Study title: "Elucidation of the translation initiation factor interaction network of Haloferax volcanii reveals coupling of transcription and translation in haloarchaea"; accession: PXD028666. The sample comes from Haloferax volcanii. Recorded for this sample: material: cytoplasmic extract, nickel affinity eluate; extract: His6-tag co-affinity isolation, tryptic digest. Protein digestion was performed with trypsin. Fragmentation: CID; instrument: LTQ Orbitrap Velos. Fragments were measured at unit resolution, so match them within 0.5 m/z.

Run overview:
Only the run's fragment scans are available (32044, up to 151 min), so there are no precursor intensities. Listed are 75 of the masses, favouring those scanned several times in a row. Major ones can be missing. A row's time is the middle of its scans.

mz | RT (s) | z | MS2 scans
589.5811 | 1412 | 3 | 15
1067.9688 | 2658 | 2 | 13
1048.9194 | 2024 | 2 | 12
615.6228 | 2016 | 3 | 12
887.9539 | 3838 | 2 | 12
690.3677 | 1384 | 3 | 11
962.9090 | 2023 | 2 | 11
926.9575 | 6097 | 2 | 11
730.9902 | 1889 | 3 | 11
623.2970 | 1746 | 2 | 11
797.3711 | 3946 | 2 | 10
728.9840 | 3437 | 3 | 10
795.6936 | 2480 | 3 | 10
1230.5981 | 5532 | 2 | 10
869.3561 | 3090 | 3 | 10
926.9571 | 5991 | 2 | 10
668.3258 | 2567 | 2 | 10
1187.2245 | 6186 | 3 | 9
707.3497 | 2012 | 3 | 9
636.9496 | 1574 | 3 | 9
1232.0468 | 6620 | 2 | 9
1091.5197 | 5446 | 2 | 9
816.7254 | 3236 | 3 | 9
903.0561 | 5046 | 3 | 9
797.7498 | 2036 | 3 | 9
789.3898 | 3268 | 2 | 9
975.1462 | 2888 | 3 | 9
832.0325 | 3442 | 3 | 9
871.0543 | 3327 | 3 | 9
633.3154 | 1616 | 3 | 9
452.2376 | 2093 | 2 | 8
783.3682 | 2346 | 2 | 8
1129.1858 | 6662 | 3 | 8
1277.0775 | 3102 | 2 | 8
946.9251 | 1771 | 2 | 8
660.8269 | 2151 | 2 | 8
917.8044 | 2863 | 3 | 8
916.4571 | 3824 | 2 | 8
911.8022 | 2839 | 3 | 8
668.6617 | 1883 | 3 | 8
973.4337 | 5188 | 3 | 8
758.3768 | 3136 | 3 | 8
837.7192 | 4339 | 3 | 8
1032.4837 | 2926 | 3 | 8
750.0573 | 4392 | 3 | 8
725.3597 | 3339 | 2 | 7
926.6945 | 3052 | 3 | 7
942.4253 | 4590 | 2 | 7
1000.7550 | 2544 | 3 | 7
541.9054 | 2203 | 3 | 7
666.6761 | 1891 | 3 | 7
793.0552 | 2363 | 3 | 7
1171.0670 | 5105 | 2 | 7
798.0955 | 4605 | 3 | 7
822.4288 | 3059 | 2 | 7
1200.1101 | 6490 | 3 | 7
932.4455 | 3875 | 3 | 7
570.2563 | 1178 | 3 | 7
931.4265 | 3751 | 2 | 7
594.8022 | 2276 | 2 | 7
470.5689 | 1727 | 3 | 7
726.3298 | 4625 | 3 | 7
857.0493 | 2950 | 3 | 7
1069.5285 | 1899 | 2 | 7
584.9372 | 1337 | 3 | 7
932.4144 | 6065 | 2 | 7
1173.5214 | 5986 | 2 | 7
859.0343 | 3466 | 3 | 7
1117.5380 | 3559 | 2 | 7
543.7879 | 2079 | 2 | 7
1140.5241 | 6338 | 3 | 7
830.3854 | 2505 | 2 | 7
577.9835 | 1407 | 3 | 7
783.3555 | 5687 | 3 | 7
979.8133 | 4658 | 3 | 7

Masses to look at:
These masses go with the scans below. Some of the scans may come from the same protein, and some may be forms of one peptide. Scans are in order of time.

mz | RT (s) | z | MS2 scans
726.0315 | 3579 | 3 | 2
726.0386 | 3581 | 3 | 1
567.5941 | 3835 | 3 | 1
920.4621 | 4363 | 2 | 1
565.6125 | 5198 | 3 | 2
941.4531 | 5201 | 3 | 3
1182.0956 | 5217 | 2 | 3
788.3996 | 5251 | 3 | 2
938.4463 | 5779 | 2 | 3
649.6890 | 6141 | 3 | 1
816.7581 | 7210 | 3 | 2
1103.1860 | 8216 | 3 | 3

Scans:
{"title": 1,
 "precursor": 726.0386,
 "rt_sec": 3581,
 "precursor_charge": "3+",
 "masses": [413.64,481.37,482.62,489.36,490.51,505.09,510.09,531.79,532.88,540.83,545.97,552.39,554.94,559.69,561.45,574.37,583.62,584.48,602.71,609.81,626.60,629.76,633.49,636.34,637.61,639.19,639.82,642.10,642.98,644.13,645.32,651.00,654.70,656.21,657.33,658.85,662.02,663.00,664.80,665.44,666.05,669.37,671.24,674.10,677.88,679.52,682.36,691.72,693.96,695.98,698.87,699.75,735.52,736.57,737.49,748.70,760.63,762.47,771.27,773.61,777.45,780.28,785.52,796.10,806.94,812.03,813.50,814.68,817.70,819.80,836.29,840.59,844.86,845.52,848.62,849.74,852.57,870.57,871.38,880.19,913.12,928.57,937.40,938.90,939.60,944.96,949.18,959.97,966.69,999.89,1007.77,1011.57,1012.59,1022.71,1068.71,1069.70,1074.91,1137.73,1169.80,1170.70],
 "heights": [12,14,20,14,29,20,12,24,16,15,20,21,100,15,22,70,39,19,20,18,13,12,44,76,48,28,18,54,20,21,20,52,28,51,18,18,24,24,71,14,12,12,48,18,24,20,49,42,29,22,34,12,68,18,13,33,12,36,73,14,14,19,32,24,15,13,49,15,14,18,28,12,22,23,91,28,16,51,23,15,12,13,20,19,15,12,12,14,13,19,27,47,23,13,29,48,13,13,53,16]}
Annotation: y(4) = 489.36 | b(12) 2+ = 554.94 | b(13) 2+ = 583.62 | y(5) = 636.34 | b(14) 2+ = 664.80 | y(12) 2+ = 682.36 | y(6) = 735.52 | y(6) 13C = 736.57 | y(14) 2+ = 760.63 | b(16) 2+ = 771.27 | y(15) 2+ = 796.10 | b(9) = 813.50 | b(9) 13C = 814.68 | y(7) = 848.62 | y(7) 13C = 849.74 | b(10) = 870.57 | b(10) 13C = 871.38 | b(18) 2+ = 880.19 | y(8) = 1011.57 | y(8) 13C = 1012.59 | y(9) = 1068.71 | y(10) = 1169.80 | y(10) 13C = 1170.70
Sequences that fit:
* GSRPSTAGVGHTGYLVFARNE (fairly confident)
Source protein: Methyltransferase domain-containing protein (JK351_01380, A0A8T5C6P6)

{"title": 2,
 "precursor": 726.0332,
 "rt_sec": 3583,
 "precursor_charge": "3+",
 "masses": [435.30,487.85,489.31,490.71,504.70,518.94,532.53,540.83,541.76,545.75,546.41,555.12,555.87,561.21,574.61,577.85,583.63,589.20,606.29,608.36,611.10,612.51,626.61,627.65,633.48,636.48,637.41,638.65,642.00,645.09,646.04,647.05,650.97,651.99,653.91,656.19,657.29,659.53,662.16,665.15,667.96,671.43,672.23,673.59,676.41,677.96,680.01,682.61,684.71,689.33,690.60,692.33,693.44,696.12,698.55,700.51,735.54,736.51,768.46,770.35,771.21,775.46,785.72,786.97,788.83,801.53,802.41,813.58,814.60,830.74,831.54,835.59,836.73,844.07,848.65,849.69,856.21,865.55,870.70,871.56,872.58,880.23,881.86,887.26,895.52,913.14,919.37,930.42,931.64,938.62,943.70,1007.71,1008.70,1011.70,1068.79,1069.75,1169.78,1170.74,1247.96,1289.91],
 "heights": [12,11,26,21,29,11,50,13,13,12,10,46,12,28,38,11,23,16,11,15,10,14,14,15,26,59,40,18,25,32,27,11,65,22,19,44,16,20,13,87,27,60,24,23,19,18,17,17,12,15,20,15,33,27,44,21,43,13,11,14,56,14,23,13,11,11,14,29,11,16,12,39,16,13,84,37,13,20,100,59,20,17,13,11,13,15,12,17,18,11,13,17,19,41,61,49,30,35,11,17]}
The same precursor as scan 1 and at about the same time. The peaks in common include that scan's y(4), y(5), y(6), y(7), y(8), y(9), y(10) and y(12) 2+.
Annotation: y(4) = 489.31 | b(11) 2+ = 504.70 | b(12) 2+ = 555.12 | b(13)-H2O 2+ = 574.61 | b(13) 2+ = 583.63 | y(5) = 636.48 | y(11) 2+ = 653.91 | b(14) 2+ = 665.15 | y(12) 2+ = 682.61 | y(6) = 735.54 | y(6) 13C = 736.51 | b(16) 2+ = 771.21 | b(9) = 813.58 | b(9) 13C = 814.60 | y(7) = 848.65 | y(7) 13C = 849.69 | b(10) = 870.70 | b(10) 13C = 871.56 | b(18) 2+ = 880.23 | y(18) 2+ = 938.62 | b(11) = 1007.71 | y(8) = 1011.70 | y(9) = 1068.79 | y(9) 13C = 1069.75 | y(10) = 1169.78
Sequences that fit:
* GSRPSTAGVGHTGYLVFARNE (confident)
Source protein: Methyltransferase domain-containing protein (JK351_01380, A0A8T5C6P6)

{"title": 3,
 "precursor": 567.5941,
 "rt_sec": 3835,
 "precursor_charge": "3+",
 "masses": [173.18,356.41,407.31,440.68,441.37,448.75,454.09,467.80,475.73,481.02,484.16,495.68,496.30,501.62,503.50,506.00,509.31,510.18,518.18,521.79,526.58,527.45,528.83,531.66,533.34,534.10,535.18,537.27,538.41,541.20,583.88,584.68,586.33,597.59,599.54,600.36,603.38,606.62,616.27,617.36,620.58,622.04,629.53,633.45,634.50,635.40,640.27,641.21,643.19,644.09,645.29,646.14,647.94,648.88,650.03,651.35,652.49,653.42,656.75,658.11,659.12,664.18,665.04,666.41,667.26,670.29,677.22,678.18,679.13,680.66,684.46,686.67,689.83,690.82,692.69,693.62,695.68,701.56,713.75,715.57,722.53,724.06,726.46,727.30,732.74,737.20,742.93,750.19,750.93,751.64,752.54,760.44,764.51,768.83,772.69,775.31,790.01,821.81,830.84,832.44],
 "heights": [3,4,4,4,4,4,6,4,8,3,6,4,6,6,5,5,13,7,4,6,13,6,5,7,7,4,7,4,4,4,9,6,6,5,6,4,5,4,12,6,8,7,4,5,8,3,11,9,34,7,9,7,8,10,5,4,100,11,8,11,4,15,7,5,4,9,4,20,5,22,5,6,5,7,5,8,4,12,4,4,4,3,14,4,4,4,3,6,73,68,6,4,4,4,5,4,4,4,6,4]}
Annotation: -
Sequences that fit: no peptide assigned

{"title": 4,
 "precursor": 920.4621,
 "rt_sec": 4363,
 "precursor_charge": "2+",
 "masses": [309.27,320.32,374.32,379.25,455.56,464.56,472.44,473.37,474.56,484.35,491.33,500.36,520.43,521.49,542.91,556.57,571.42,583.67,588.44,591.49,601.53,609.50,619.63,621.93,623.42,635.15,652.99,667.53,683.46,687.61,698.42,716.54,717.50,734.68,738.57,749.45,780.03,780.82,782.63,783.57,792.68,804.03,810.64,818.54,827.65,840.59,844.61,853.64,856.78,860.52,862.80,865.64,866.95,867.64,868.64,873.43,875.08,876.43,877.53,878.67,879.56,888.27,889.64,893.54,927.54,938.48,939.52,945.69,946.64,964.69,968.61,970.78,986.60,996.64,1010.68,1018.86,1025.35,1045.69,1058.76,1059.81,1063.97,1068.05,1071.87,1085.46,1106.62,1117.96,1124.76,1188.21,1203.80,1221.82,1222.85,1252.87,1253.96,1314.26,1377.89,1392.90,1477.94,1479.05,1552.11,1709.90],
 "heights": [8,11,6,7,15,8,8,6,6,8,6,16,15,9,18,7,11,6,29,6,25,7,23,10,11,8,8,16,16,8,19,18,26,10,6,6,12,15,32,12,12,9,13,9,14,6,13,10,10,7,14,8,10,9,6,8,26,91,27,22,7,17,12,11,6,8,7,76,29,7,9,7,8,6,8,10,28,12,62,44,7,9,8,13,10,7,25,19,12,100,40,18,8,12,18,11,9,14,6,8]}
Annotation: a(3) = 320.32 | y(9)-H2O 2+ = 464.56 | y(5) = 491.33 | b(5) = 520.43 | y(6)-NH3 = 571.42 | y(6) = 588.44 | a(6) = 591.49 | b(6)-H2O = 601.53 | b(6) = 619.63 | y(7) = 716.54 | b(7) = 782.63 | b(7) 13C = 783.57 | y(8) = 844.61 | b(16) 2+ = 876.43 | y(9) = 945.69 | y(9) 13C = 946.64 | b(9) = 996.64 | y(10) = 1058.76 | y(10) 13C = 1059.81 | b(10) = 1124.76 | y(11)-H2O = 1203.80 | y(11) = 1221.82 | y(11) 13C = 1222.85 | b(11) = 1252.87 | b(11) 13C = 1253.96 | y(13) = 1377.89 | b(13) = 1477.94
Sequences that fit:
* VFTDGVYITQKPQTGDA (confident)
Source protein: Large ribosomal subunit protein uL6 (rpl6, A0A558FWF0)

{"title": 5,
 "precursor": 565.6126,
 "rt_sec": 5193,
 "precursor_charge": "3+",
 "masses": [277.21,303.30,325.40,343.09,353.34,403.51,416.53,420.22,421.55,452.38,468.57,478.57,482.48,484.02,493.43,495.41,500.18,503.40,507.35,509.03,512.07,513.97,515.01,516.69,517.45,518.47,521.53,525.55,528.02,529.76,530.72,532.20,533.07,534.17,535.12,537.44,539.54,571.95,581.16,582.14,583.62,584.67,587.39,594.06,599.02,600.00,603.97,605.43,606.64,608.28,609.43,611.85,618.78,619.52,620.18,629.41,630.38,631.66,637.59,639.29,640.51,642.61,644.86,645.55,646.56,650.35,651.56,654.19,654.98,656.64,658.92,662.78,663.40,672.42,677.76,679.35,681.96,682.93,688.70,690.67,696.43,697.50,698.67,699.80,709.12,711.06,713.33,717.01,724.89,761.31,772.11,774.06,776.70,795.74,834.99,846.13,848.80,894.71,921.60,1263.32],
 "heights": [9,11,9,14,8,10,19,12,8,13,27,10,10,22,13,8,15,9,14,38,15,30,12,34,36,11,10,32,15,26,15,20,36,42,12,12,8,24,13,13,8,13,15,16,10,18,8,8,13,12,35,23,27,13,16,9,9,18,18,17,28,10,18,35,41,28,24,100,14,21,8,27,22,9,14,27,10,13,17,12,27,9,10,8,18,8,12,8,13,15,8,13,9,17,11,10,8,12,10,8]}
Annotation: y(2) = 303.30 | b(4)-H2O = 353.34 | y(4) = 517.45 | y(4) 13C = 518.47 | b(10) 2+ = 525.55 | y(10) 2+ = 619.52 | b(12) 2+ = 640.51 | y(5) = 646.56 | y(11) 2+ = 662.78 | b(7) = 672.42
Sequences that fit:
* EAGLSDVETFETIQR (confident)
Source protein: Methyltransferase domain-containing protein (JK351_01380, A0A8T5C6P6)

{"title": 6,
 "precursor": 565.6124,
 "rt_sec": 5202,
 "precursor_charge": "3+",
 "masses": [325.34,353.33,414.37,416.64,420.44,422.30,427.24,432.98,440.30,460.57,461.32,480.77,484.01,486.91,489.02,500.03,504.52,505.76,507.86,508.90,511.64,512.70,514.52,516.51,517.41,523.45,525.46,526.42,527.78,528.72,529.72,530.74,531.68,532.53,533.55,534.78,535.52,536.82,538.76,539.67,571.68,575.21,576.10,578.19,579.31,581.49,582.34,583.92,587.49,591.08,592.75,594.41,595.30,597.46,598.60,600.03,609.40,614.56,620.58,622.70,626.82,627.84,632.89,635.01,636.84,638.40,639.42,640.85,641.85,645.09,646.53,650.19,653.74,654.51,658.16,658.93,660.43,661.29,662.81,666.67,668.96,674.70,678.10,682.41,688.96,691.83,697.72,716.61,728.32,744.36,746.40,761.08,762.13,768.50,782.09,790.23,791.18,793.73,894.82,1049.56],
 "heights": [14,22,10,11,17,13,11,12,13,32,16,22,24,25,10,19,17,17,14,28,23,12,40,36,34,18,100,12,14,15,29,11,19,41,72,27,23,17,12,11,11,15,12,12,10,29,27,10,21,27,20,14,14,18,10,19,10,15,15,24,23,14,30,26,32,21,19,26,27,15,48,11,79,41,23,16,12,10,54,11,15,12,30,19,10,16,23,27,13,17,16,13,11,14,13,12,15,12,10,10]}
The same precursor as scan 5 and at about the same time. Shared peaks include that scan's b(10) 2+, y(5) and y(11) 2+.
Annotation: b(10)-H2O 2+ = 516.51 | b(10) 2+ = 525.46 | y(5) = 646.53 | y(11) 2+ = 662.81 | b(14) 2+ = 761.08 | b(10) = 1049.56
Sequences that fit:
* EAGLSDVETFETIQR (fairly confident)
Source protein: Methyltransferase domain-containing protein (JK351_01380, A0A8T5C6P6)

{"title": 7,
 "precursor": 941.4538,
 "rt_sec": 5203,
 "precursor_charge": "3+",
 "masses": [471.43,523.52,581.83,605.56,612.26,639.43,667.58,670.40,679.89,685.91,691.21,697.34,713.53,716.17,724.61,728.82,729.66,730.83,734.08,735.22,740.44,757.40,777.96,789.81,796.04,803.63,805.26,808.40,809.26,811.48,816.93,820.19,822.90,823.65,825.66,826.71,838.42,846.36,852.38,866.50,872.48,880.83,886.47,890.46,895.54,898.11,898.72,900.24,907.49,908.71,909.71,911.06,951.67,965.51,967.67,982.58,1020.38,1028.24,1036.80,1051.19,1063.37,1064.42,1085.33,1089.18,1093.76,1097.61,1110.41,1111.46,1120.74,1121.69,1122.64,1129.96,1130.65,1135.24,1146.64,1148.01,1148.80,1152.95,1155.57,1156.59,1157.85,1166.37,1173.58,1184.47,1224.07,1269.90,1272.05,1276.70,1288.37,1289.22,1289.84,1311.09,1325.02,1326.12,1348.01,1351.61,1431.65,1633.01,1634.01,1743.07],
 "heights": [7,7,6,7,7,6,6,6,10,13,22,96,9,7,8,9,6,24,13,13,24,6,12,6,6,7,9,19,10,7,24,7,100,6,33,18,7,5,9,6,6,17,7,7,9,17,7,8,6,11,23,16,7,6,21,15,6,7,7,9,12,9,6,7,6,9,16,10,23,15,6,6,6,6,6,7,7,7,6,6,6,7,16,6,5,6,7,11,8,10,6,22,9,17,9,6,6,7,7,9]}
Annotation: y(5) = 605.56 | b(20) 3+ = 685.91 | y(20) 3+ = 697.34 | b(21) 3+ = 740.44 | b(22) 3+ = 777.96 | y(23) 3+ = 822.90 | y(7) = 825.66 | y(7) 13C = 826.71 | b(16) 2+ = 852.38 | b(7)-H2O = 872.48 | b(17) 2+ = 880.83 | b(7) = 890.46 | y(8)-H2O = 908.71 | b(20) 2+ = 1028.24 | y(10) = 1120.74 | y(10) 13C = 1121.69 | b(22) 2+ = 1166.37 | b(10)-NH3 = 1173.58 | y(12) = 1276.70 | b(24) 2+ = 1289.22 | b(25) 2+ = 1325.02 | y(13) or y(25)-NH3 2+ = 1348.01 | y(16) = 1633.01 | y(16) 13C = 1634.01
Sequences that fit:
* (pyro)-QMDFNDRGSRPSTAGVGHTGYLVFAR (confident)
Source protein: Methyltransferase domain-containing protein (JK351_01380, A0A8T5C6P6)

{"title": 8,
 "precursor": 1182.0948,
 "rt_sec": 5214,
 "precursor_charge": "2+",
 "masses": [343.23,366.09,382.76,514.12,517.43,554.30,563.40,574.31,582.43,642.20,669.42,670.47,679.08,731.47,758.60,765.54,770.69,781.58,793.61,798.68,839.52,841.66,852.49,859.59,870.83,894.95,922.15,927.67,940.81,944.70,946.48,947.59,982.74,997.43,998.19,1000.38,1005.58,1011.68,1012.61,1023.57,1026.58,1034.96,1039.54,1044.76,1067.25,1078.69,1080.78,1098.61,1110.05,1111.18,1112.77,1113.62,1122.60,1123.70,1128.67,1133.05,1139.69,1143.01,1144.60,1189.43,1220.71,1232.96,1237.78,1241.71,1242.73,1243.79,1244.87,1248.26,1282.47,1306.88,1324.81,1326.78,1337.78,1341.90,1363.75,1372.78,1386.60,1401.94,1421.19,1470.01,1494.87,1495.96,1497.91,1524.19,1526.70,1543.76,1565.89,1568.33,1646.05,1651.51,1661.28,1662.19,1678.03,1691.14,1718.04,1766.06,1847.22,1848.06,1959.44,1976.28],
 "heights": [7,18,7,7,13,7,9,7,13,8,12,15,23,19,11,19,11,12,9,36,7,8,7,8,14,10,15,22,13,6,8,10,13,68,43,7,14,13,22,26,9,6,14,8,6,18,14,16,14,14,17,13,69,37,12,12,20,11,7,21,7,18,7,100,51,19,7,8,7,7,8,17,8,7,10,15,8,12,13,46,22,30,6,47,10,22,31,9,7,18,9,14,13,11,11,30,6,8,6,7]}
Against scan 5, the neutral mass is about 668.36 Da heavier. Shared peaks include that scan's y(4). Shifted by that mass, divided by the ion's charge: that scan's b(10) 2+ to 859.59 (b(17) 2+ here), y(11) 2+ to 997.43 (y(18) 2+ here).
Annotation: a(4) = 343.23 | y(4) = 517.43 | b(7) = 669.42 | b(8)-NH3 = 781.58 | y(6) = 793.61 | b(8) = 798.68 | b(9)-NH3 = 852.49 | b(17) 2+ = 859.59 | y(18) 2+ = 997.43 | y(8)-H2O = 1005.58 | a(11) = 1011.68 | y(8) = 1023.57 | b(11) = 1039.54 | y(9) = 1122.60 | y(9) 13C = 1123.70 | y(10)-NH3 = 1220.71 | y(10) = 1237.78 | b(13) = 1241.71 | b(13) 13C = 1242.73 | y(11) = 1324.81 | b(15) = 1470.01 | y(13) = 1494.87 | y(14) = 1565.89 | b(17) = 1718.04
Sequences that fit:
* AAVEAAREAGLSDVETFETIQR (confident)
Source protein: Methyltransferase domain-containing protein (JK351_01380, A0A8T5C6P6)

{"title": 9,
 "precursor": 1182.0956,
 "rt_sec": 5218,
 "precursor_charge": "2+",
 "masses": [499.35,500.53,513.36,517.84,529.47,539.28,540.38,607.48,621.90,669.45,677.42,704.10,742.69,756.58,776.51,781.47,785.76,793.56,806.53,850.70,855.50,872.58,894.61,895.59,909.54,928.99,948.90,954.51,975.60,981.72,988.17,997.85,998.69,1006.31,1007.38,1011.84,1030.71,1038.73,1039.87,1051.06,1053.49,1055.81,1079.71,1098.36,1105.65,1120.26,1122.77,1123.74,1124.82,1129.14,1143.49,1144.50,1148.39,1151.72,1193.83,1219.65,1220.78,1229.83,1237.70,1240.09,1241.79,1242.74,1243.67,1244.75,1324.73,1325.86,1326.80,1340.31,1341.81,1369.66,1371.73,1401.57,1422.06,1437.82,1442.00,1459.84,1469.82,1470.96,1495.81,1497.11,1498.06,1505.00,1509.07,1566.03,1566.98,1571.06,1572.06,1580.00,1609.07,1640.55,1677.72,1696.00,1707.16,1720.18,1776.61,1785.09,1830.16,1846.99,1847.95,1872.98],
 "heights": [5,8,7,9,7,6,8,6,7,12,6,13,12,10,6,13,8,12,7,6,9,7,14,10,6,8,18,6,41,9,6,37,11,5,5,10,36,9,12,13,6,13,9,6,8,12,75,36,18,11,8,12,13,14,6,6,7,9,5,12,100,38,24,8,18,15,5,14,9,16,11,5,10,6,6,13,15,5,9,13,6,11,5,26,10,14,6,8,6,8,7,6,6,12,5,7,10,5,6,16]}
The same precursor as scan 8 and at about the same time. The peaks in common include that scan's b(7), b(13), b(15), y(6), y(9), y(10), y(11) and y(14).
Annotation: y(4)-H2O = 499.35 | b(6) = 513.36 | b(7) = 669.45 | y(6)-NH3 = 776.51 | b(8)-NH3 = 781.47 | y(6) = 793.56 | y(7) = 894.61 | y(7) 13C = 895.59 | b(10)-NH3 = 909.54 | y(18)-H2O 2+ = 988.17 | y(9)-NH3 = 1105.65 | y(9) = 1122.77 | y(9) 13C = 1123.74 | y(10)-H2O = 1219.65 | y(10)-NH3 = 1220.78 | y(10) = 1237.70 | b(13) = 1241.79 | b(13) 13C = 1242.74 | y(11) = 1324.73 | y(11) 13C = 1325.86 | y(12) = 1437.82 | b(15) = 1469.82 | b(15) 13C = 1470.96 | y(14) = 1566.03 | y(14) 13C = 1566.98 | b(16) = 1571.06 | b(16) 13C = 1572.06 | b(18) = 1846.99 | b(18) 13C = 1847.95
Sequences that fit:
* AAVEAAREAGLSDVETFETIQR (confident)
Source protein: Methyltransferase domain-containing protein (JK351_01380, A0A8T5C6P6)

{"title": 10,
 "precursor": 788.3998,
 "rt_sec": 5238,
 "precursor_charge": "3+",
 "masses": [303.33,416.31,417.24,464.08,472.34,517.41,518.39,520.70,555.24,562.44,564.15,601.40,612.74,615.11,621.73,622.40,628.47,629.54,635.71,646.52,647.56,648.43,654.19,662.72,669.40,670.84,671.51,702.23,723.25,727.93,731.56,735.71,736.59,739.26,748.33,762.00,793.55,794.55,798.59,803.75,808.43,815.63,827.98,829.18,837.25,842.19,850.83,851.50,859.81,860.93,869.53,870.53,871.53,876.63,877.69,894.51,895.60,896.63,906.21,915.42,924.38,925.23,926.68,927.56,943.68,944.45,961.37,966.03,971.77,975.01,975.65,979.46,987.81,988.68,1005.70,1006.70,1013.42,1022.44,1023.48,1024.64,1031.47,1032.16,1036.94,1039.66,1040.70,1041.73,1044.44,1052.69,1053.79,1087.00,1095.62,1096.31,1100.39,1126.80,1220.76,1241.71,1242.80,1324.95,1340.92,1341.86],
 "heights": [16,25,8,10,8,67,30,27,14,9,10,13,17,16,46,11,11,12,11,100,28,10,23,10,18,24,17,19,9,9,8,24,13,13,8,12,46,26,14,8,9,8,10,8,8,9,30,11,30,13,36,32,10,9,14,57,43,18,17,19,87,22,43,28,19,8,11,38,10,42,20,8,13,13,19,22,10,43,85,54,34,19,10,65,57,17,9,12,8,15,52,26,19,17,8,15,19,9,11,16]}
The same neutral mass as scan 9, in a different charge state and at about the same time. The peaks in common include that scan's b(7), b(13), y(6) and y(7).
Annotation: y(2) = 303.33 | y(3) = 416.31 | y(3) 13C = 417.24 | y(4) = 517.41 | y(4) 13C = 518.39 | b(12) 2+ = 564.15 | b(13) 2+ = 621.73 | y(5)-H2O = 628.47 | y(5) = 646.52 | y(5) 13C = 647.56 | b(7) = 669.40 | b(14) 2+ = 670.84 | y(13) 2+ = 748.33 | y(6) = 793.55 | y(6) 13C = 794.55 | b(8) = 798.59 | b(9)-H2O = 851.50 | b(17) 2+ = 859.81 | b(9) = 869.53 | y(7) = 894.51 | b(18) 2+ = 924.38 | y(8) = 1023.48 | y(8) 13C = 1024.64 | b(20) 2+ = 1031.47 | b(11) = 1039.66 | y(10)-NH3 = 1220.76 | b(13) = 1241.71
Sequences that fit:
* AAVEAAREAGLSDVETFETIQR (confident)
Source protein: Methyltransferase domain-containing protein (JK351_01380, A0A8T5C6P6)

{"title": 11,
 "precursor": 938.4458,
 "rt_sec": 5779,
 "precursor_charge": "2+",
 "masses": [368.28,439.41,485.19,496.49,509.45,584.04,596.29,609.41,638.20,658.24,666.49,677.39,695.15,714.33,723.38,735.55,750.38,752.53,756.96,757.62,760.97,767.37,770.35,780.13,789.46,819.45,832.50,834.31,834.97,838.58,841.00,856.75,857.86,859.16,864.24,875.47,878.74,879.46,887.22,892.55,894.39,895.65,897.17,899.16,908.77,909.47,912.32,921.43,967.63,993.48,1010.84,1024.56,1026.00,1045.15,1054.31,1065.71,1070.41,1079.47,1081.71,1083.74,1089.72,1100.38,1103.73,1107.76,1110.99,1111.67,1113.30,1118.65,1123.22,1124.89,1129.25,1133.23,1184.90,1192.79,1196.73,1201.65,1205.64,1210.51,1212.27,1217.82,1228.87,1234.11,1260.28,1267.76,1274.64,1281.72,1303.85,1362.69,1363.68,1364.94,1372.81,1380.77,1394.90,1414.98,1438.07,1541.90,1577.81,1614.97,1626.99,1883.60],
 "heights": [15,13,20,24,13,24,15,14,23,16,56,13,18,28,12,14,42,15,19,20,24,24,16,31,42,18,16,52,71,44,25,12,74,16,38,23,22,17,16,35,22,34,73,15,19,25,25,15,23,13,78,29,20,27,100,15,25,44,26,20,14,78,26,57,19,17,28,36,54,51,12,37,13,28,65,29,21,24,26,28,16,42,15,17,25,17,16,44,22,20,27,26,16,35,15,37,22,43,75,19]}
Annotation: y(3) = 439.41 | y(4) = 496.49 | y(5) = 609.41 | y(6) = 666.49 | y(7) = 767.37 | y(14) 2+ = 789.46 | y(8) = 838.58 | b(9) = 909.47 | y(9) = 967.63 | y(10) = 1081.71 | b(12) = 1210.51 | y(12)-H2O = 1281.72 | b(14)-H2O = 1362.69 | b(14)-H2O 13C = 1363.68 | b(14) = 1380.77 | y(13) = 1414.98 | y(14) = 1577.81
Sequences that fit:
* AGAVYDAFNEATGLGYTR (confident)
Source protein: ORC1-type DNA replication protein (JK351_05590, A0A8T5BZN1)

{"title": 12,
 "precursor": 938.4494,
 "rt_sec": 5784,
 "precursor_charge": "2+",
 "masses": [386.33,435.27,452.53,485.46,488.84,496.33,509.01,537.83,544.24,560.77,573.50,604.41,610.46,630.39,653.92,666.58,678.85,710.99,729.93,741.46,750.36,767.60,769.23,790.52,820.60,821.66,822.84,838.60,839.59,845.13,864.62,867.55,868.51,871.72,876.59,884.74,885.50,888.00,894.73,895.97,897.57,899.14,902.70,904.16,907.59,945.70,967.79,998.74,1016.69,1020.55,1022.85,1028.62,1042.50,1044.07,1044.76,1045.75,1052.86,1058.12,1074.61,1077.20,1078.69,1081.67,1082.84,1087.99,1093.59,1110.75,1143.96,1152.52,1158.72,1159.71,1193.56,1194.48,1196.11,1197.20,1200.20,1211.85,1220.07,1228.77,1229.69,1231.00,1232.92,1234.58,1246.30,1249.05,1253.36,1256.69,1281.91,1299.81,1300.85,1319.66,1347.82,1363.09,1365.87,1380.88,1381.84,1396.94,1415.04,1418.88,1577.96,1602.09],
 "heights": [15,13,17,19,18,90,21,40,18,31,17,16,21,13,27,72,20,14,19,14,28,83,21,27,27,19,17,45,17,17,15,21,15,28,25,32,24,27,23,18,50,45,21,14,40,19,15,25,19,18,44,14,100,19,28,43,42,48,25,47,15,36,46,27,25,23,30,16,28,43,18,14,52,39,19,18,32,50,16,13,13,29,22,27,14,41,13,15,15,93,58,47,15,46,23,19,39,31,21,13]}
The same precursor as scan 11 and at about the same time. Recurring here: that scan's y(4), y(6), y(7), y(8), y(9), y(10), y(13) and y(14).
Annotation: y(4) = 496.33 | b(7)-H2O = 630.39 | y(6) = 666.58 | y(7) = 767.60 | y(8)-H2O = 820.60 | y(8) = 838.60 | y(8) 13C = 839.59 | y(9) = 967.79 | b(10)-H2O = 1020.55 | y(10) = 1081.67 | y(11) = 1228.77 | y(11) 13C = 1229.69 | y(12) = 1299.81 | y(12) 13C = 1300.85 | b(14) = 1380.88 | b(14) 13C = 1381.84 | y(13) = 1415.04 | y(14) = 1577.96
Sequences that fit:
* AGAVYDAFNEATGLGYTR (confident)
Source protein: ORC1-type DNA replication protein (JK351_05590, A0A8T5BZN1)

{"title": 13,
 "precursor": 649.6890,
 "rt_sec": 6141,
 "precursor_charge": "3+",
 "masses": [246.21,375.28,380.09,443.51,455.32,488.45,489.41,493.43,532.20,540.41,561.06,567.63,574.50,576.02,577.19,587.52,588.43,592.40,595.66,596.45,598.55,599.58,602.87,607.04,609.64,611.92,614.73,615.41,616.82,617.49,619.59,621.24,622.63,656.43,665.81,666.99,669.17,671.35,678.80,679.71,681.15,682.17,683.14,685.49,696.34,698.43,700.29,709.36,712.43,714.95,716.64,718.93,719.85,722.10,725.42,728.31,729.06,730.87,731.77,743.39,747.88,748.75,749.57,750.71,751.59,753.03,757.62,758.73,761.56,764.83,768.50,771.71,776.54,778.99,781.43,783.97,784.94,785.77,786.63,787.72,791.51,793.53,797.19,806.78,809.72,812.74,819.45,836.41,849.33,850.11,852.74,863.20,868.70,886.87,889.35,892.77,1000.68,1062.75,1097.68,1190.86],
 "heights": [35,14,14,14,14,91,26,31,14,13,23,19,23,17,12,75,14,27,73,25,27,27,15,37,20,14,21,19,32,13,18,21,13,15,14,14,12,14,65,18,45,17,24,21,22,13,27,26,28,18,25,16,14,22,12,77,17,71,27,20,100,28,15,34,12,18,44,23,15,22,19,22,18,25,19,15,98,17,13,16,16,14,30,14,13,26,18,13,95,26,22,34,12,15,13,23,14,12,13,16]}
Annotation: y(2) = 246.21 | y(3) = 375.28 | y(8) 2+ = 443.51 | y(4) = 488.45 | y(4) 13C = 489.41 | b(4) = 493.43 | b(9) 2+ = 532.20 | y(5) = 587.52 | y(5) 13C = 588.43 | b(5) = 592.40 | y(16) 3+ or b(10) 2+ = 595.66 | y(12) 2+ = 678.80 | b(12) 2+ = 681.15 | y(13) 2+ = 728.31 | b(13) 2+ = 730.87 | y(7) = 757.62 | y(7) 13C = 758.73 | y(14) 2+ = 784.94 | y(15) 2+ = 849.33 | y(16) 2+ = 892.77 | y(9) = 1000.68 | b(9) = 1062.75
Sequences that fit:
* YSELVNKLDQLGVIEAR (confident)
Source protein: ORC1-type DNA replication protein (JK351_05590, A0A8T5BZN1)

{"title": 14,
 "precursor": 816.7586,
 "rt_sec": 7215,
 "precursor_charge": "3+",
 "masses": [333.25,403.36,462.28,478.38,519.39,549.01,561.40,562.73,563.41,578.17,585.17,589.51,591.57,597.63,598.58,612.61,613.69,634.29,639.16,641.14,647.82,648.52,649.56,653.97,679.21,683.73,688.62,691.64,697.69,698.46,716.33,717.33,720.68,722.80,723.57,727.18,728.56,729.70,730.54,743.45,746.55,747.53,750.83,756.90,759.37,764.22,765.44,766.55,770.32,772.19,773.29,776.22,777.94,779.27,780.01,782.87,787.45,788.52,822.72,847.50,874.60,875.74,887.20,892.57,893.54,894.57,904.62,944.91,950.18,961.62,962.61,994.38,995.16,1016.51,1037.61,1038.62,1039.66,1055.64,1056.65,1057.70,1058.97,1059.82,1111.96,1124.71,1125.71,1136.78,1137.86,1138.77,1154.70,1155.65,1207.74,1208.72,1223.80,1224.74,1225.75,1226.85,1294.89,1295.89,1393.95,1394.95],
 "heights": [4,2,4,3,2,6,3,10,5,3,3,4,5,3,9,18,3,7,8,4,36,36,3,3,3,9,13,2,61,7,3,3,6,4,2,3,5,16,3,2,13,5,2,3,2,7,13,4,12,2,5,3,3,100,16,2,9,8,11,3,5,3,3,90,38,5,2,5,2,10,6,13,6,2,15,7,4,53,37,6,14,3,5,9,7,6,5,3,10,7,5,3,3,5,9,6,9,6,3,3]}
Annotation: y(3) = 333.25 | y(4) = 462.28 | y(5) = 561.40 | b(11) 2+ = 562.73 | b(12) 2+ = 612.61 | b(13) 2+ = 647.82 | b(14)-H2O 2+ = 688.62 | b(14) 2+ = 697.69 | b(7)-H2O = 728.56 | b(7) = 746.55 | b(7) 13C = 747.53 | b(15)-H2O 2+ = 770.32 | b(15) 2+ = 779.27 | y(7)-H2O = 787.45 | b(16) 2+ = 822.72 | b(8) = 847.50 | y(8)-H2O = 874.60 | y(8)-H2O 13C = 875.74 | y(8) = 892.57 | y(8) 13C = 893.54 | b(9) = 904.62 | b(10) = 961.62 | b(10) 13C = 962.61 | b(19) 2+ = 994.38 | y(9)-H2O = 1037.61 | y(9) = 1055.64 | y(9) 13C = 1056.65 | b(20) 2+ = 1058.97 | b(11) = 1124.71 | b(11) 13C = 1125.71 | y(10) = 1154.70 | y(10) 13C = 1155.65 | b(12) = 1223.80 | y(11) = 1225.75 | y(11) 13C = 1226.85 | b(13) = 1294.89 | b(13) 13C = 1295.89 | b(14) = 1393.95 | b(14) 13C = 1394.95
Sequences that fit:
* HAPDLLVTGGYVAVYSPFVEGTR (confident)
Source protein: Methyltransferase domain-containing protein (JK351_01380, A0A8T5C6P6)

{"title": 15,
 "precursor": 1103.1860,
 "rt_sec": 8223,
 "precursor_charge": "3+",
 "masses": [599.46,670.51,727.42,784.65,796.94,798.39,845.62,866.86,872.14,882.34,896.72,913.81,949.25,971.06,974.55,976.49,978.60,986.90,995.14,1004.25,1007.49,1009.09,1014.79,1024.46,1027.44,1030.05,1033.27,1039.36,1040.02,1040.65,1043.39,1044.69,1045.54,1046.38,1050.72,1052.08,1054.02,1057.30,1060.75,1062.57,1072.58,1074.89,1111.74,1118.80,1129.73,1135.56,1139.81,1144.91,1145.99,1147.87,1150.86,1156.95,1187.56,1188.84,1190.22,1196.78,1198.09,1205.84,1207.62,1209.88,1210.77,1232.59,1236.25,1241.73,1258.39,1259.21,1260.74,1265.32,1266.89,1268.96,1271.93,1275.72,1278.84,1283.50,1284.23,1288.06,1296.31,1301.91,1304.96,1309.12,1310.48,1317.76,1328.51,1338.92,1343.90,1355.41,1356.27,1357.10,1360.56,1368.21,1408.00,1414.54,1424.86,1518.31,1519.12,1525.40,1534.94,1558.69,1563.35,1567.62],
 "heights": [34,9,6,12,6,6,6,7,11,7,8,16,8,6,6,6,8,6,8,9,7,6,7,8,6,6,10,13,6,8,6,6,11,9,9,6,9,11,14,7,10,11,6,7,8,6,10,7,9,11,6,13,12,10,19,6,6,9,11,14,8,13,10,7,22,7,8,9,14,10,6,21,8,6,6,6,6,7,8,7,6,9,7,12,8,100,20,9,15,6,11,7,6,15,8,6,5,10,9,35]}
Annotation: y(5) = 599.46 | y(6) = 670.51 | y(7) = 784.65 | b(8) = 845.62 | y(8) = 913.81 | y(9) = 1014.79 | y(20) 2+ = 1060.75 | y(10)-H2O = 1111.74 | y(10) = 1129.73 | b(22) 2+ = 1147.87 | b(11) = 1188.84 | b(12)-H2O = 1241.73 | y(12) = 1343.90 | b(26) 2+ = 1355.41 | b(30) 2+ = 1567.62
Sequences that fit:
* TGDITDELDDLADSGFDALTLDTENAPEVVR (fairly confident)
Source protein: Methyltransferase domain-containing protein (JK351_01380, A0A8T5C6P6)

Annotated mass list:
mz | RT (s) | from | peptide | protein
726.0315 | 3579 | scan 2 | GSRPSTAGVGHTGYLVFARNE | Methyltransferase domain-containing protein (A0A8T5C6P6)
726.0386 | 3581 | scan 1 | GSRPSTAGVGHTGYLVFARNE | Methyltransferase domain-containing protein (A0A8T5C6P6)
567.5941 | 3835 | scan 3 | unlabelled | -
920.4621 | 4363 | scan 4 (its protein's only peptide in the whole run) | VFTDGVYITQKPQTGDA | rpl6 (rests on one peptide)
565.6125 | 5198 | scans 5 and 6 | EAGLSDVETFETIQR | Methyltransferase domain-containing protein (A0A8T5C6P6)
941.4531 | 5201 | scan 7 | (pyro)-QMDFNDRGSRPSTAGVGHTGYLVFAR | Methyltransferase domain-containing protein (A0A8T5C6P6)
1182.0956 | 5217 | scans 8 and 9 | AAVEAAREAGLSDVETFETIQR | Methyltransferase domain-containing protein (A0A8T5C6P6)
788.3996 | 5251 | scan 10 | AAVEAAREAGLSDVETFETIQR | Methyltransferase domain-containing protein (A0A8T5C6P6)
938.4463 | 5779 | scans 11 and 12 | AGAVYDAFNEATGLGYTR | ORC1-type DNA replication protein (A0A8T5BZN1)
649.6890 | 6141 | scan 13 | YSELVNKLDQLGVIEAR | ORC1-type DNA replication protein (A0A8T5BZN1)
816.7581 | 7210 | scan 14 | HAPDLLVTGGYVAVYSPFVEGTR | Methyltransferase domain-containing protein (A0A8T5C6P6)
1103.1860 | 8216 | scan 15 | TGDITDELDDLADSGFDALTLDTENAPEVVR | Methyltransferase domain-containing protein (A0A8T5C6P6)

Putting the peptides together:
- Scans 1, 2, 5, 6, 7, 8, 9, 10, 14 and 15: 6 peptides of Methyltransferase domain-containing protein (JK351_01380, A0A8T5C6P6). These scans cover residues 138-241 of its 241 residues.
- Scans 11, 12 and 13: 2 peptides of ORC1-type DNA replication protein (JK351_05590, A0A8T5BZN1). These scans cover residues 314-348 of its 374 residues.